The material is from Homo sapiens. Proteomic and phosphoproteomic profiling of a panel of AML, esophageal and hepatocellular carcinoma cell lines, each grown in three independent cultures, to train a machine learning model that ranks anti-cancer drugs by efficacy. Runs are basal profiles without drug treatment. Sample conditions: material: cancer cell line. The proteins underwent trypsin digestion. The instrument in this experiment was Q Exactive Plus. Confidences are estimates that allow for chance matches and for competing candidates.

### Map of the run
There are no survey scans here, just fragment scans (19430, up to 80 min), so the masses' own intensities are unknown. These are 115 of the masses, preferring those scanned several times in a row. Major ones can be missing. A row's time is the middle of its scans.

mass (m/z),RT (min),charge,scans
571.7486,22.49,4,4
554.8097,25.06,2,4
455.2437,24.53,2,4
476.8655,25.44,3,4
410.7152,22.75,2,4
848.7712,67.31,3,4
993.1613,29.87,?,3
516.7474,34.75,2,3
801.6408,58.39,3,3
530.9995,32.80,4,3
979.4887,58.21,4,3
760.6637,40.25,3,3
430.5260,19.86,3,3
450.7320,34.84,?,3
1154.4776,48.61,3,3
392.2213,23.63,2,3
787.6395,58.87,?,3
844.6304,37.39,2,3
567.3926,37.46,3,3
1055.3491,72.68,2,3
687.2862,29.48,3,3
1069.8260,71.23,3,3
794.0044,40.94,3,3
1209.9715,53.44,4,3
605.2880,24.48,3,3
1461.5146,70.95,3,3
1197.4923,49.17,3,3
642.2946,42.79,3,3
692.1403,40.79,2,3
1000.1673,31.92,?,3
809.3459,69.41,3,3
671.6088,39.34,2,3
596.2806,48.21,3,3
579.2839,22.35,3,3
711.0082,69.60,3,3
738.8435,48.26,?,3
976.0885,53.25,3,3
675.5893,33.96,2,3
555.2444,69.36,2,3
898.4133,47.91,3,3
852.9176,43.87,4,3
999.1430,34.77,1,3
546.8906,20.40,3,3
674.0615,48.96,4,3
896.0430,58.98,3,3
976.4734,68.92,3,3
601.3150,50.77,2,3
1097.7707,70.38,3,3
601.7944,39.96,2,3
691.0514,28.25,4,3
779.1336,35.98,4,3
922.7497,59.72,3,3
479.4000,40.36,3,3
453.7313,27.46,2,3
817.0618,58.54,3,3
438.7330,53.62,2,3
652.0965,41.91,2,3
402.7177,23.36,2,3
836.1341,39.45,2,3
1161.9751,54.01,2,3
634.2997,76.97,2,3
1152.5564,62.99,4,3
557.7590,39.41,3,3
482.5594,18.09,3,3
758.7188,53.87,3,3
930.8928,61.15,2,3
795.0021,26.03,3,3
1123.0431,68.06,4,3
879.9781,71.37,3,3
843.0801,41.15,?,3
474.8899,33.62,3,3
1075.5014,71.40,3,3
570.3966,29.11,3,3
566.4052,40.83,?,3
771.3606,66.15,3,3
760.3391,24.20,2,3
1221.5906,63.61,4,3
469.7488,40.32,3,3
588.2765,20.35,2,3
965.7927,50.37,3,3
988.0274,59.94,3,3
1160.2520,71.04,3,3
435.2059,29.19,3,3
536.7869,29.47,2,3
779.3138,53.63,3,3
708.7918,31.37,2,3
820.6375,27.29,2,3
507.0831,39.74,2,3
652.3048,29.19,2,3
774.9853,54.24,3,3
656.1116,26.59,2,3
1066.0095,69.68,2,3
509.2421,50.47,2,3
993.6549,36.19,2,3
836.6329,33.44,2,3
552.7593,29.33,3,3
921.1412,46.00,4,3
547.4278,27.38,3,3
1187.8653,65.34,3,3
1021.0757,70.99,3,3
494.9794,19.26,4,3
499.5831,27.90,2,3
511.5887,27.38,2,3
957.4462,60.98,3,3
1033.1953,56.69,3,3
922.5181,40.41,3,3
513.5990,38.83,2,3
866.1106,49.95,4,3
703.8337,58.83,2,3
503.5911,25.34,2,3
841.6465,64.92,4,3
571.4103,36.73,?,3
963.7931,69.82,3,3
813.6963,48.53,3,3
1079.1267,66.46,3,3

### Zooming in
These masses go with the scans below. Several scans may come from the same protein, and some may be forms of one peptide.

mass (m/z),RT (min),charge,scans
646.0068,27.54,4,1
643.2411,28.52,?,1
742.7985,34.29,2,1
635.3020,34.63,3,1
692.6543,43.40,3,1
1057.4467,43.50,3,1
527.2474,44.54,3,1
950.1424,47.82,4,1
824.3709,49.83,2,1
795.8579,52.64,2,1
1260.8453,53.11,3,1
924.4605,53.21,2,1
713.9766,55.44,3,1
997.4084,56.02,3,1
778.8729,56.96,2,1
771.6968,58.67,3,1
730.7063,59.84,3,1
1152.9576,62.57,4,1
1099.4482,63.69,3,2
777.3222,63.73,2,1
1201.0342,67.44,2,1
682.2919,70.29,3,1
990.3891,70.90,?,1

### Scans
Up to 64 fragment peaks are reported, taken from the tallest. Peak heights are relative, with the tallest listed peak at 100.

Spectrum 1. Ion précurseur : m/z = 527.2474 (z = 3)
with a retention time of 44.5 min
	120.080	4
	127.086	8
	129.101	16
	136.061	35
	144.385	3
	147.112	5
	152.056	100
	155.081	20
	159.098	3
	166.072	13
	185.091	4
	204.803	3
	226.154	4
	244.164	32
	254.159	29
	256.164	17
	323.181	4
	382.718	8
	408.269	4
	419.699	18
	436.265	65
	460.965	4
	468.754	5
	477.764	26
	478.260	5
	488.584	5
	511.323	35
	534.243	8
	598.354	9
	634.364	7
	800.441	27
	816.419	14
Ranking:
1. RPS(ph)LPSS(ph)PSPGLPK, 90%
From: Transforming growth factor beta-1-induced transcript 1 protein (TGFB1I1, O43294)
Peak labels: 129.101 = y1-H2O, 147.112 = y1, 226.154 = y2-H2O, 244.164 = y2, 254.159 = b2, 256.164 = y5^2, 323.181 = b3-H3PO4, 382.718 = y8-H3PO4^2, 436.265 = b4-H3PO4, 511.323 = y5, 534.243 = b4, 598.354 = y6

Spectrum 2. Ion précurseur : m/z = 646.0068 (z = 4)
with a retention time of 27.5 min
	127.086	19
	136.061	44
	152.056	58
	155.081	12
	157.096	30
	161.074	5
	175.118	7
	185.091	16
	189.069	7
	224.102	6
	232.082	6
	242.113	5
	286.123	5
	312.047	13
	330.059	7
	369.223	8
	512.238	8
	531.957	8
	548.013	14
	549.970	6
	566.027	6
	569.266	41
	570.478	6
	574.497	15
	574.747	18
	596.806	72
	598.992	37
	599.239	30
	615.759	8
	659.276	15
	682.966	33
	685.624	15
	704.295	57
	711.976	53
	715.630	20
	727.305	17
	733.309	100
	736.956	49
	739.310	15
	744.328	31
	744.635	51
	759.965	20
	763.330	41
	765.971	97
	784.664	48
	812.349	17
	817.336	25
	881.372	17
Ranking:
1. MGPSGGEGM(ox)EPERRDS(ph)QDGSSYR, 50%
2. MGPS(ph)GGEGM(ox)EPERRDSQDGSSYR, 40%
The fragments leave the site open.
From: LIM and SH3 domain protein 1 (LASP1, Q14847)
Peak labels, taking the likeliest candidate: 161.074 = a2, 175.118 = y1, 189.069 = b2, 224.102 = internal GPS-H2O, 242.113 = internal GPS, 286.123 = b3, 512.238 = y4, 569.266 = y5, 598.992 = y21^4, 599.239 = y21^4+i, 736.956 = y19^3, 744.328 = b14^2, 765.971 = y20^3, 812.349 = y7, 817.336 = y22^3, 881.372 = y14^2

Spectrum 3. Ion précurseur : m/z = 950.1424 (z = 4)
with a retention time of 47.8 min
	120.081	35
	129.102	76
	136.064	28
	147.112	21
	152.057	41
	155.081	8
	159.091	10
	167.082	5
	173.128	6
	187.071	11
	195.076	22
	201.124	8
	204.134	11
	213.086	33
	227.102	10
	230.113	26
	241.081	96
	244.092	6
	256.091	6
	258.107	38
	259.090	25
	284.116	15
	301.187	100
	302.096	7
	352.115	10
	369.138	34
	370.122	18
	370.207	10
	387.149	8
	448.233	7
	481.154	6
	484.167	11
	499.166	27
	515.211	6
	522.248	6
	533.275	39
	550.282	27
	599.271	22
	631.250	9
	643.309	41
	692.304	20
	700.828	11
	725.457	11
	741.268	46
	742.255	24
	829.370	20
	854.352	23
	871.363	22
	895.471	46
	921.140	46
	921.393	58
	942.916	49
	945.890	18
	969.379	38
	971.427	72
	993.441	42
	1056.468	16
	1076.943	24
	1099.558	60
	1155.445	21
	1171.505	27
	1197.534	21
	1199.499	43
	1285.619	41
Ranking:
1. QEEEQDLDGEKGPSSEGPEEEDGEGFSFKYS(ph)PGK, 90%
From: Matrix-remodeling-associated protein 7 (MXRA7, P84157)
Peak labels: 120.081 = Imm-F, 129.102 = y1-H2O, 147.112 = y1, 155.081 = internal GP, 187.071 = internal GE, 204.134 = y2, 227.102 = internal PE, 230.113 = a2, 241.081 = b2-NH3, 244.092 = internal QD, 258.107 = b2, 259.090 = internal EE, 301.187 = y3, 302.096 = internal DGE, 369.138 = b3-H2O, 370.122 = b3-NH3, 370.207 = y4-H3PO4, 387.149 = b3, 448.233 = y8-H3PO4^2, 499.166 = b4-NH3, 533.275 = y5-H3PO4, 550.282 = y10-H3PO4^2, 599.271 = y10^2, 631.250 = y5, 643.309 = y12-H3PO4^2, 692.304 = y12^2, 700.828 = y13-H3PO4^2, 741.268 = b6-H2O, 742.255 = b6-NH3, 854.352 = b7-H2O, 871.363 = b16-NH3^2, 895.471 = y8-H3PO4, 942.916 = y17-H3PO4^2, 945.890 = precursor-NH3^4, 969.379 = b8-H2O, 971.427 = y18-H3PO4^2, 993.441 = y8, 1076.943 = b20-H2O^2, 1099.558 = y10-H3PO4, 1155.445 = b10-H2O, 1171.505 = y22-H3PO4^2, 1197.534 = y10, 1285.619 = y12-H3PO4

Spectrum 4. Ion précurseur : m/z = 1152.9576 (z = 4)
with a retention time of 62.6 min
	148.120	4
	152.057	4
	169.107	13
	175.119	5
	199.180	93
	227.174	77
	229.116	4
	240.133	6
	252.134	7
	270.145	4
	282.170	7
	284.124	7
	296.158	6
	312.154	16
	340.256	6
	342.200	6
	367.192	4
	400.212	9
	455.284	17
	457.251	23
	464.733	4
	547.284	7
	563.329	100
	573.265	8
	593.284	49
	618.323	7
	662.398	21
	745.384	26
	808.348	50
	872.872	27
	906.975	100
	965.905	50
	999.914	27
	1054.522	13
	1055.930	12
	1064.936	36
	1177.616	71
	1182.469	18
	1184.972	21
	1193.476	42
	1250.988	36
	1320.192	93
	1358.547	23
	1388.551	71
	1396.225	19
Ranking:
1. APTPDFC(cam)RGY(ph)FDVMGQWDPPFNC(cam)SSGDFIFC(cam)C(cam)GTC(cam)GFR, 50%
2. APT(ph)PDFC(cam)RGYFDVMGQWDPPFNC(cam)SSGDFIFC(cam)C(cam)GTC(cam)GFR, 5%
The fragments leave the site open.
From: Protein shisa-9 (SHISA9, B4DS77), if the peptide is right
Peak labels, taking the likeliest candidate: 175.119 = y1, 252.134 = b3-H2O, 270.145 = b3, 367.192 = b4, 1184.972 = y20-NH3^2, 1193.476 = y20^2, 1250.988 = y21^2

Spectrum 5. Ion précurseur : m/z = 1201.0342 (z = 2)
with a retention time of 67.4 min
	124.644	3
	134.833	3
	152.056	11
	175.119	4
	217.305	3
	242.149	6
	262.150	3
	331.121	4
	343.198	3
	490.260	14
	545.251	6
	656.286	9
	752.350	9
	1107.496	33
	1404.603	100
Ranking:
1. LQTTDNLLPMS(ph)PEEFDEVSR, 90%
From: Signal transducer and activator of transcription 1-alpha/beta (STAT1, P42224)
Peak labels: 175.119 = y1, 242.149 = b2, 262.150 = y2, 331.121 = internal TDN, 343.198 = b3, 490.260 = y4, 656.286 = b6-NH3, 752.350 = y6, 1107.496 = y9, 1404.603 = y12-H3PO4

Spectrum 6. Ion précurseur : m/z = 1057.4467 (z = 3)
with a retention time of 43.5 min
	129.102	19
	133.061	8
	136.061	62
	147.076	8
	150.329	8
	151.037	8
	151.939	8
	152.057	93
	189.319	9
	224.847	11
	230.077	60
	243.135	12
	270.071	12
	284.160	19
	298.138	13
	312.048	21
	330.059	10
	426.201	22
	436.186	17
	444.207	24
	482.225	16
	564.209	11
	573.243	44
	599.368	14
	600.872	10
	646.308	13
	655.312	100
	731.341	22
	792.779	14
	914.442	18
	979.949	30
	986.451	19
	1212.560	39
Ranking:
1. STLESEKPGS(ph)PEAAETS(ph)PPSNIIDHC(cam)EK, 10%
2. S(ph)TLESEKPGSPEAAETS(ph)PPSNIIDHC(cam)EK, 10%
3. STLES(ph)EKPGSPEAAETS(ph)PPSNIIDHC(cam)EK, 5%
4. S(ph)TLESEKPGS(ph)PEAAETSPPSNIIDHC(cam)EK, 5%
The fragments leave the site open.
From: Remodeling and spacing factor 1 (RSF1, Q96T23), if the peptide is right
Peak labels, taking the likeliest candidate: 129.102 = y1-H2O, 284.160 = b3-H2O, 298.138 = internal PEA, 436.186 = y3, 573.243 = y4, 646.308 = y11-H2O^2, 655.312 = y11^2, 914.442 = y7, 1212.560 = y10

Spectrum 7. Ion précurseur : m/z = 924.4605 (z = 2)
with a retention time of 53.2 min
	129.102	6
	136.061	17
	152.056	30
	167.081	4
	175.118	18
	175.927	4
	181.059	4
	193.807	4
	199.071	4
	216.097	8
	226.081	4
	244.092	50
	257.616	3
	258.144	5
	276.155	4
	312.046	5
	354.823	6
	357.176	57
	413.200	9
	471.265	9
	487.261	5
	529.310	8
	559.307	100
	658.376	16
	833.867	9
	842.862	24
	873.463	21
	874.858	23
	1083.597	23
Ranking:
1. NEIIQS(ph)PISQVPSVEK, 90%
From: Zinc finger FYVE domain-containing protein 16 (ZFYVE16, Q7Z3T8)
Peak labels: 129.102 = y1-H2O, 216.097 = a2, 226.081 = b2-H2O, 244.092 = b2, 258.144 = y2-H2O, 276.155 = y2, 357.176 = b3, 413.200 = internal PSVE, 559.307 = y5, 658.376 = y6, 873.463 = y8, 1083.597 = y10

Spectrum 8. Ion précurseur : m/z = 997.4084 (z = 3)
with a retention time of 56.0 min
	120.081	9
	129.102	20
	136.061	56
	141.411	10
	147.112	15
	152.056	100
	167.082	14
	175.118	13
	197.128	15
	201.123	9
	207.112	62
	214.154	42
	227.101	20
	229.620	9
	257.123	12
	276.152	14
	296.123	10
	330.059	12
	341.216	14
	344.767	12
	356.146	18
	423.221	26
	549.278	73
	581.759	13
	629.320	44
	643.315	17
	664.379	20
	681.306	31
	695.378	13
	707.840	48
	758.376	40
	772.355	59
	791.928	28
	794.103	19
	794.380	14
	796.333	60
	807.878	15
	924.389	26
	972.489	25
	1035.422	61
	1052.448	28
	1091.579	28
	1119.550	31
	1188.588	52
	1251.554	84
Ranking:
1. SFGTRPLS(ph)SGFS(ph)PEEAQQQDEEFEK, 45%
2. SFGTRPLSS(ph)GFS(ph)PEEAQQQDEEFEK, 35%
3. S(ph)FGTRPLSSGFS(ph)PEEAQQQDEEFEK, 5%
The fragments leave the site open.
From: 182 kDa tankyrase-1-binding protein (TNKS1BP1, Q9C0C2)
Peak labels, taking the likeliest candidate: 120.081 = Imm-F, 129.102 = y1-H2O, 147.112 = y1, 207.112 = a2, 227.101 = internal PE, 257.123 = internal QQ, 276.152 = y2, 356.146 = internal PEE, 423.221 = y3, 549.278 = b5, 681.306 = y5, 796.333 = y6, 924.389 = y7, 972.489 = b10-H3PO4, 1035.422 = y8-NH3, 1052.448 = y8, 1119.550 = b11-H3PO4, 1251.554 = y10

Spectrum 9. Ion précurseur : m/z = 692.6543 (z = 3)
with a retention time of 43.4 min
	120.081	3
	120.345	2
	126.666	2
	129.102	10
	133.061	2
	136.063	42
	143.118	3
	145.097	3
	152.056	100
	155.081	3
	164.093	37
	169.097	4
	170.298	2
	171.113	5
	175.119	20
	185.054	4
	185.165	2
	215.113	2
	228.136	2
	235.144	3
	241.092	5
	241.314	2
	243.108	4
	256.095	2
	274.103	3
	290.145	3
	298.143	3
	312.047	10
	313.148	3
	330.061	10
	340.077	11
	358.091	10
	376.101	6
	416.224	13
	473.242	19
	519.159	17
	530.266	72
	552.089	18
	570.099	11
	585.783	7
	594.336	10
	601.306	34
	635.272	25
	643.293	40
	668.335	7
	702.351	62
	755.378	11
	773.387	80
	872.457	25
Ranking:
1. NGS(ph)PTPAGSLGGGAVATAGGPGSR, 70%
2. NGSPT(ph)PAGSLGGGAVATAGGPGSR, 15%
3. NGSPTPAGS(ph)LGGGAVATAGGPGSR, 5%
The fragments leave the site open.
From: Protein FAM117B (FAM117B, Q6P1L5)
Peak labels, taking the likeliest candidate: 143.118 = internal LG-CO, 155.081 = internal GP, 169.097 = internal PA, 171.113 = internal LG, 175.119 = y1, 228.136 = internal LGG, 241.092 = b3-H3PO4, 243.108 = internal GGGA, 313.148 = internal PAGS, 416.224 = y4, 473.242 = y5, 519.159 = b5-H2O, 530.266 = y6, 601.306 = y7, 702.351 = y8, 755.378 = y9-H2O, 773.387 = y9, 872.457 = y10

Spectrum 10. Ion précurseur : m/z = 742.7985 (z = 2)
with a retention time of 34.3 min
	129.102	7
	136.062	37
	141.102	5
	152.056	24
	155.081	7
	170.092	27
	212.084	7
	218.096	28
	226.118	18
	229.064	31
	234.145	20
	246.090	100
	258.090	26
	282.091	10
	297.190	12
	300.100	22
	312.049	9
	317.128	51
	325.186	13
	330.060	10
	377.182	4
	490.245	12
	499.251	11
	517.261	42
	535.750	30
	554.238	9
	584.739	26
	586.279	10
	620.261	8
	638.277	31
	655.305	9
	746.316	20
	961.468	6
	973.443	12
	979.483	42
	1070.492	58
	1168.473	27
Ranking:
1. NMAPGAVC(cam)S(ph)PGESK, 99%
From: 182 kDa tankyrase-1-binding protein (TNKS1BP1, Q9C0C2)
Peak labels: 129.102 = y1-H2O, 155.081 = internal PG, 218.096 = a2, 226.118 = internal APG, 229.064 = b2-NH3, 234.145 = y2, 246.090 = b2, 300.100 = b3-NH3, 317.128 = b3, 325.186 = internal PGAV, 499.251 = y5-H2O, 517.261 = y5, 535.750 = y11-H3PO4^2, 584.739 = y11^2, 586.279 = y6-H3PO4, 620.261 = y12^2, 746.316 = y7-H3PO4, 973.443 = y10-H3PO4, 1070.492 = y11-H3PO4, 1168.473 = y11

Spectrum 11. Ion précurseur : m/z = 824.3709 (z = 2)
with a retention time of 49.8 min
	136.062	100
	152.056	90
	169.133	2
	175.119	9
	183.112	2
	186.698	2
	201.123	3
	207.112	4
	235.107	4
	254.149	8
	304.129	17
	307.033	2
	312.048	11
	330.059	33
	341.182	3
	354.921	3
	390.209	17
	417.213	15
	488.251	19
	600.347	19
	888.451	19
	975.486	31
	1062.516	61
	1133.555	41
Ranking:
1. SFS(ph)LASSSNSPISQR, 90%
2. S(ph)FSLASSSNSPISQR, 5%
The fragments leave the site open.
From: Oxysterol-binding protein-related protein 11 (OSBPL11, Q9BXB4)
Peak labels, taking the likeliest candidate: 175.119 = y1, 183.112 = internal IS-H2O, 201.123 = internal IS, 207.112 = a2, 235.107 = b2, 304.129 = b3-H3PO4, 390.209 = y3, 417.213 = b4-H3PO4, 488.251 = y9^2, 600.347 = y5, 888.451 = y8, 975.486 = y9, 1062.516 = y10, 1133.555 = y11

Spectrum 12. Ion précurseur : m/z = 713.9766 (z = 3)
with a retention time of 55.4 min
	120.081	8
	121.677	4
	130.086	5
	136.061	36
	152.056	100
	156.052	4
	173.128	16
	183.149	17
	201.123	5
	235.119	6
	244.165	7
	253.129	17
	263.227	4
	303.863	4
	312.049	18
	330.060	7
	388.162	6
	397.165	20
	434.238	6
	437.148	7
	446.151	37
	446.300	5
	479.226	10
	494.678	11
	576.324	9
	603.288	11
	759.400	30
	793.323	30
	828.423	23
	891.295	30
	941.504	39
Ranking:
1. HRGS(ph)EEDPLLS(ph)PVETWK, 90%
From: Rho GTPase-activating protein 5 (ARHGAP5, Q13017)
Peak labels: 130.086 = y1-NH3, 397.165 = b7-H3PO4^2, 434.238 = y3, 437.148 = b7-H2O^2, 446.151 = b7^2, 494.678 = b8^2, 576.324 = y10-H3PO4^2, 759.400 = y6, 793.323 = b7-H3PO4, 828.423 = y7-H3PO4, 891.295 = b7, 941.504 = y8-H3PO4

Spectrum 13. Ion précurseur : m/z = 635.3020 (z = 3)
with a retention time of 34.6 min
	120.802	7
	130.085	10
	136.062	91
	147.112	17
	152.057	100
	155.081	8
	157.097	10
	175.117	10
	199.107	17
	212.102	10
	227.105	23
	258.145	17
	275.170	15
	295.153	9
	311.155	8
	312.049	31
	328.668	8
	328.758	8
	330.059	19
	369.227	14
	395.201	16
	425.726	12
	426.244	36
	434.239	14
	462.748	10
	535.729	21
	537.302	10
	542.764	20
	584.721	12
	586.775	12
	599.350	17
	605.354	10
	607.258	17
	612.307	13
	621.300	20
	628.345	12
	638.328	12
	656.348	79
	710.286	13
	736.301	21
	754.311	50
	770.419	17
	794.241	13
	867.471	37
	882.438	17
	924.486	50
Ranking:
1. RSS(ph)ITEPEGPNGPNIQK, 55%
2. RS(ph)SITEPEGPNGPNIQK, 40%
The fragments leave the site open.
From: Apoptosis-stimulating of p53 protein 2 (TP53BP2, Q13625)
Peak labels, taking the likeliest candidate: 130.085 = y1-NH3, 147.112 = y1, 155.081 = internal GP, 212.102 = internal PN, 258.145 = y2-NH3, 275.170 = y2, 328.668 = b6-H3PO4^2, 425.726 = y8-NH3^2, 426.244 = b4-H3PO4, 434.239 = y8^2, 462.748 = y9^2, 599.350 = y5, 607.258 = b5-H2O, 736.301 = b6-H2O, 754.311 = b6, 770.419 = y7, 867.471 = y8, 882.438 = b8-H3PO4, 924.486 = y9

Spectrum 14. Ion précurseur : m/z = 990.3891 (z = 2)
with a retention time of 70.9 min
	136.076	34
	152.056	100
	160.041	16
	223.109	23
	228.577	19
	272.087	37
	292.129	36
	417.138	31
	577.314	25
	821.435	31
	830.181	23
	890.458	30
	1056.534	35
Ranking:
1. SSDYQFPS(ph)S(ph)PFTDTLK, 20%
2. S(ph)SDYQFPSS(ph)PFTDTLK, 20%
3. SS(ph)DYQFPSS(ph)PFTDTLK, 10%
4. SSDY(ph)QFPSS(ph)PFTDTLK, 5%
The fragments leave the site open.
From: Protein TASOR (TASOR, Q9UK61), if the peptide is right
Peak labels, taking the likeliest candidate: 136.076 = Imm-Y, 272.087 = b3-H2O, 577.314 = y5, 821.435 = y7, 890.458 = y8-H3PO4

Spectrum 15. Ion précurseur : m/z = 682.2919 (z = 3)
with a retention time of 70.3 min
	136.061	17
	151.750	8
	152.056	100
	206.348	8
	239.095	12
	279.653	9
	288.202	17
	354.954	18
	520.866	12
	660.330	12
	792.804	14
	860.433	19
Ranking:
1. SS(ph)S(ph)PAPADIAQTVQEDLR, 25%
2. S(ph)SS(ph)PAPADIAQTVQEDLR, 25%
3. S(ph)S(ph)SPAPADIAQTVQEDLR, 5%
The fragments leave the site open.
From: Ras GTPase-activating protein-binding protein 1 (G3BP1, Q13283), if the peptide is right
Peak labels, taking the likeliest candidate: 288.202 = y2, 660.330 = y5, 860.433 = y7

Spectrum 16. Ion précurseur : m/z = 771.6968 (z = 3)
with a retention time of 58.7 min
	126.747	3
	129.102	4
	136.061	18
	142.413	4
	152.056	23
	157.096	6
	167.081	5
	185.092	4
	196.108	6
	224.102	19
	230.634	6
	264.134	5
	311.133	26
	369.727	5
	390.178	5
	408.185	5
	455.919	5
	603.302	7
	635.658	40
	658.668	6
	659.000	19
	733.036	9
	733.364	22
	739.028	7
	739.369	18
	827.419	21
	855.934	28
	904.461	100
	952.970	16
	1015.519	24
Ranking:
1. S(ph)PGSPPGPELPIETALDDRER, 50%
2. SPGS(ph)PPGPELPIETALDDRER, 40%
The fragments leave the site open.
From: Partitioning defective 3 homolog (PARD3, Q8TEW0)
Peak labels, taking the likeliest candidate: 157.096 = internal SP-CO, 167.081 = b2-H3PO4, 185.092 = internal SP, 224.102 = b3-H3PO4, 230.634 = y3^2, 311.133 = b4-H3PO4, 408.185 = b5-H3PO4, 739.028 = precursor-H3PO4^3, 827.419 = y14^2, 855.934 = y15^2, 904.461 = y16^2

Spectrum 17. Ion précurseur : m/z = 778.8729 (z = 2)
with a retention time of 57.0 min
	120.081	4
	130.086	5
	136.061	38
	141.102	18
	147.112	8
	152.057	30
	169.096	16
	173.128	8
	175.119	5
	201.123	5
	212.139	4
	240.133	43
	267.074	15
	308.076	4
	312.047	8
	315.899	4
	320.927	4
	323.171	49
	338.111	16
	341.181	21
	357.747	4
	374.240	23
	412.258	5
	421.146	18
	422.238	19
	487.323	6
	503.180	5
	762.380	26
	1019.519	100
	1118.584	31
Ranking:
1. S(ph)VATVGSIC(cam)DLNLK, 99%
From: Filamin-B (FLNB, O75369)
Peak labels: 130.086 = y1-NH3, 147.112 = y1, 169.096 = b2-H3PO4, 173.128 = internal TV-CO, 201.123 = internal TV, 240.133 = b3-H3PO4, 267.074 = b2, 338.111 = b3, 341.181 = b4-H3PO4, 374.240 = y3, 421.146 = b4-H2O, 487.323 = y4, 762.380 = y6, 1019.519 = y9, 1118.584 = y10

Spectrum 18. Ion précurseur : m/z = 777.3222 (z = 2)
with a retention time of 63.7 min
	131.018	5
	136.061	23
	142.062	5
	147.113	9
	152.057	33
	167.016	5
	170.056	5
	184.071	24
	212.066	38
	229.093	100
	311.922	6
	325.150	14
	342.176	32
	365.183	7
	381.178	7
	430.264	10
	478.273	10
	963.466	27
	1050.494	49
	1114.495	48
Ranking:
1. NNLSAS(ph)M(ox)FDLSMK, 70%
2. NNLS(ph)ASM(ox)FDLSMK, 15%
The fragments leave the site open.
From: Rab11 family-interacting protein 5 (RAB11FIP5, Q9BXF6)
Peak labels, taking the likeliest candidate: 147.113 = y1, 212.066 = b2-NH3, 229.093 = b2, 325.150 = b3-NH3, 342.176 = b3, 365.183 = y3, 478.273 = y4, 1114.495 = y10-H3PO4

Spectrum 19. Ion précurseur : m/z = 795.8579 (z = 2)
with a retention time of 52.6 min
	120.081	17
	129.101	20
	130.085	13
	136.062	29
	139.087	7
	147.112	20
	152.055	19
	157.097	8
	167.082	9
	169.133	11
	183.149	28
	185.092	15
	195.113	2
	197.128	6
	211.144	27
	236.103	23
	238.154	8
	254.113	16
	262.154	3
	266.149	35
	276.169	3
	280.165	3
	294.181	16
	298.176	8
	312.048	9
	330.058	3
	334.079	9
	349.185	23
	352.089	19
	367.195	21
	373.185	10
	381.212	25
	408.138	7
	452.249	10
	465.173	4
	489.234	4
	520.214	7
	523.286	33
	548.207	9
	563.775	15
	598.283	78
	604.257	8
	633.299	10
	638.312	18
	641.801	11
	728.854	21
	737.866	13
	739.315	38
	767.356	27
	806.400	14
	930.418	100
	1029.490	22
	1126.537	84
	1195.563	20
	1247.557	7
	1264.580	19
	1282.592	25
Ranking:
1. LPSS(ph)PVYEDAASFK, 99%
From: Src substrate cortactin (CTTN, Q14247)
Peak labels: 120.081 = Imm-F, 129.101 = y1-H2O, 130.085 = y1-NH3, 147.112 = y1, 157.097 = internal PS-CO, 167.082 = internal PS-H2O, 169.133 = internal PV-CO, 183.149 = a2, 185.092 = internal PS, 197.128 = internal PV, 211.144 = b2, 276.169 = y2-H2O, 280.165 = b3-H2O, 294.181 = y2, 298.176 = b3, 334.079 = internal PSS(ph)-H2O, 352.089 = internal PSS(ph), 367.195 = b4-H3PO4, 381.212 = y3, 408.138 = internal YED, 452.249 = y4, 465.173 = b4, 489.234 = internal PVYE, 523.286 = y5, 548.207 = internal PSS(ph)PV, 563.775 = y10^2, 598.283 = y11-H3PO4^2, 604.257 = internal PVYED, 638.312 = y6, 641.801 = y12-H3PO4^2, 739.315 = y13^2, 767.356 = y7, 930.418 = y8, 1029.490 = y9, 1126.537 = y10, 1195.563 = y11-H3PO4, 1282.592 = y12-H3PO4

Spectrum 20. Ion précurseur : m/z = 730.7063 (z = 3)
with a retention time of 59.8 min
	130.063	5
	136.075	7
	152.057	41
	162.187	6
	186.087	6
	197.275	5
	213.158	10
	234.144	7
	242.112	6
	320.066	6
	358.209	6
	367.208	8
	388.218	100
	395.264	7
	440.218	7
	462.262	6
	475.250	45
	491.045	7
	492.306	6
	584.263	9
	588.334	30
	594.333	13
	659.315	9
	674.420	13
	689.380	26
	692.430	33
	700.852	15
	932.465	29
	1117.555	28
Ranking:
1. VLLS(ph)PSIPSVGQDQTLSPGSK, 95%
From: Apoptosis-stimulating of p53 protein 2 (TP53BP2, Q13625)
Peak labels: 186.087 = internal GQ, 213.158 = b2, 234.144 = y2, 242.112 = internal SPG, 388.218 = y4, 395.264 = b4-H3PO4, 475.250 = y5, 584.263 = internal PSVGQD, 588.334 = y6, 659.315 = b6-H2O, 689.380 = y7, 692.430 = b7-H3PO4, 700.852 = y14^2, 932.465 = y9, 1117.555 = y11

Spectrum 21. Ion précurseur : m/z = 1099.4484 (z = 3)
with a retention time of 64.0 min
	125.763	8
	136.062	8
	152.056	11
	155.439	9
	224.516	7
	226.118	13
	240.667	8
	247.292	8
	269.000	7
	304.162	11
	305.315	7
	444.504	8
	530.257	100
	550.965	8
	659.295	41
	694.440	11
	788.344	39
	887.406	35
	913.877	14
Ranking:
1. YQDEVFGGFVTEPQEES(ph)EEEVEEPEER, 60%
From: Ras GTPase-activating protein-binding protein 1 (G3BP1, Q13283), if the peptide is right
Peak labels: 226.118 = internal PQ, 304.162 = y2, 530.257 = y4, 659.295 = y5, 788.344 = y6, 887.406 = y7, 913.877 = y15-H3PO4^2

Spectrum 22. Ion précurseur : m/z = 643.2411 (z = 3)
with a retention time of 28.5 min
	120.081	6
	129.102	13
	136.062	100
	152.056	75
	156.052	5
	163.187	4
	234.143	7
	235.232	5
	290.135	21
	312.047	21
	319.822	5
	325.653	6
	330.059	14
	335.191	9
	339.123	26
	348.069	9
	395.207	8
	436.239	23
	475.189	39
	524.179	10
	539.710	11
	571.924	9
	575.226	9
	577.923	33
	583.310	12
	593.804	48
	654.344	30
Ranking:
1. RTHS(ph)DAS(ph)DDEAFTTSK, 75%
2. RT(ph)HSDAS(ph)DDEAFTTSK, 25%
The fragments leave the site open.
From: Rho GTPase-activating protein 5 (ARHGAP5, Q13017)
Peak labels, taking the likeliest candidate: 120.081 = Imm-F, 129.102 = y1-H2O, 234.143 = y2, 290.135 = b5-H3PO4^2, 325.653 = b6-H3PO4^2, 335.191 = y3, 339.123 = b5^2, 436.239 = y4, 524.179 = b9-H3PO4^2, 583.310 = y5, 654.344 = y6

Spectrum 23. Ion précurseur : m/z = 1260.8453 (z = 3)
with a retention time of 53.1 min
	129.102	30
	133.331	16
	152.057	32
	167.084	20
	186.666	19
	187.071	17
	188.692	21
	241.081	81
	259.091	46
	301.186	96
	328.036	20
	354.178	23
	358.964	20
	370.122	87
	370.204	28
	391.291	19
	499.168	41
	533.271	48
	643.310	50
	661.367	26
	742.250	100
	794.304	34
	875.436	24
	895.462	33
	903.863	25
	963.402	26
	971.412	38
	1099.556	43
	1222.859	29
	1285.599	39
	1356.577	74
Compared with scan 3, this peptide measures about 17.03 Da lighter. Recurring here: that scan's y3. Moved by the same mass: scan 3's b2 to 241.081, b3 to 370.122.
Ranking:
1. (pyro)-QEEEQDLDGEKGPSSEGPEEEDGEGFSFKYS(ph)PGK, 90%
From: Matrix-remodeling-associated protein 7 (MXRA7, P84157)
Peak labels: 129.102 = y1-H2O, 187.071 = internal GE, 241.081 = b2, 259.091 = internal EE, 301.186 = y3, 370.122 = b3, 370.204 = y4-H3PO4, 499.168 = b4, 533.271 = y5-H3PO4, 643.310 = y12-H3PO4^2, 661.367 = y6-H3PO4, 742.250 = b6, 895.462 = y8-H3PO4, 1099.556 = y10-H3PO4

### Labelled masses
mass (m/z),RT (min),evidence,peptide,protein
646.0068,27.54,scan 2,MGPSGGEGM(ox)EPERRDS(ph)QDGSSYR (site uncertain),LASP1
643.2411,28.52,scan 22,RTHS(ph)DAS(ph)DDEAFTTSK (site uncertain),ARHGAP5
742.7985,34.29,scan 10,NMAPGAVC(cam)S(ph)PGESK,TNKS1BP1
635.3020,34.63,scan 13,RSS(ph)ITEPEGPNGPNIQK (site uncertain),TP53BP2
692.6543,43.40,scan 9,NGS(ph)PTPAGSLGGGAVATAGGPGSR (site uncertain),FAM117B
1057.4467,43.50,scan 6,STLESEKPGS(ph)PEAAETS(ph)PPSNIIDHC(cam)EK (only a guess),"RSF1, if the peptide is right"
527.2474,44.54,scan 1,RPS(ph)LPSS(ph)PSPGLPK,TGFB1I1
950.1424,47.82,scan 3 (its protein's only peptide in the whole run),QEEEQDLDGEKGPSSEGPEEEDGEGFSFKYS(ph)PGK,MXRA7 (rests on one peptide)
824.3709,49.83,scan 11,SFS(ph)LASSSNSPISQR (site uncertain),OSBPL11
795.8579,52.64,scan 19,LPSS(ph)PVYEDAASFK,CTTN
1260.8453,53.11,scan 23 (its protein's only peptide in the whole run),(pyro)-QEEEQDLDGEKGPSSEGPEEEDGEGFSFKYS(ph)PGK,MXRA7 (rests on one peptide)
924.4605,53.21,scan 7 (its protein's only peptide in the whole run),NEIIQS(ph)PISQVPSVEK,ZFYVE16 (rests on one peptide)
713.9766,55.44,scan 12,HRGS(ph)EEDPLLS(ph)PVETWK,ARHGAP5
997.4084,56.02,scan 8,SFGTRPLS(ph)SGFS(ph)PEEAQQQDEEFEK (site uncertain),TNKS1BP1
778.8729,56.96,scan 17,S(ph)VATVGSIC(cam)DLNLK,FLNB
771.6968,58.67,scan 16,S(ph)PGSPPGPELPIETALDDRER (site uncertain),PARD3
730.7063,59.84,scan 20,VLLS(ph)PSIPSVGQDQTLSPGSK,TP53BP2
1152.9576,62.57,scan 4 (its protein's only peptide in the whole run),APTPDFC(cam)RGY(ph)FDVMGQWDPPFNC(cam)SSGDFIFC(cam)C(cam)GTC(cam)GFR (uncertain),"SHISA9, if the peptide is right (rests on one peptide)"
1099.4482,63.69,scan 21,YQDEVFGGFVTEPQEES(ph)EEEVEEPEER (uncertain),"G3BP1, if the peptide is right"
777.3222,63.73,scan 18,NNLSAS(ph)M(ox)FDLSMK (site uncertain),RAB11FIP5
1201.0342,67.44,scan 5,LQTTDNLLPMS(ph)PEEFDEVSR,STAT1
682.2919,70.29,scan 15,SS(ph)S(ph)PAPADIAQTVQEDLR (only a guess),"G3BP1, if the peptide is right"
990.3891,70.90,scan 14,SSDYQFPS(ph)S(ph)PFTDTLK (only a guess),"TASOR, if the peptide is right"

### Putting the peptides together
- Scans 8 and 10: 2 peptides of 182 kDa tankyrase-1-binding protein (TNKS1BP1, Q9C0C2). These scans cover residues 976-1000 and 1289-1302 of its 1729 residues.
- Scans 12 and 22: 2 peptides of Rho GTPase-activating protein 5 (ARHGAP5, Q13017). These scans cover residues 1170-1185 and 1192-1208 of its 1502 residues.
- Scans 13 and 20: 2 peptides of Apoptosis-stimulating of p53 protein 2 (TP53BP2, Q13625). These scans cover residues 553-573 and 735-751 of its 1128 residues.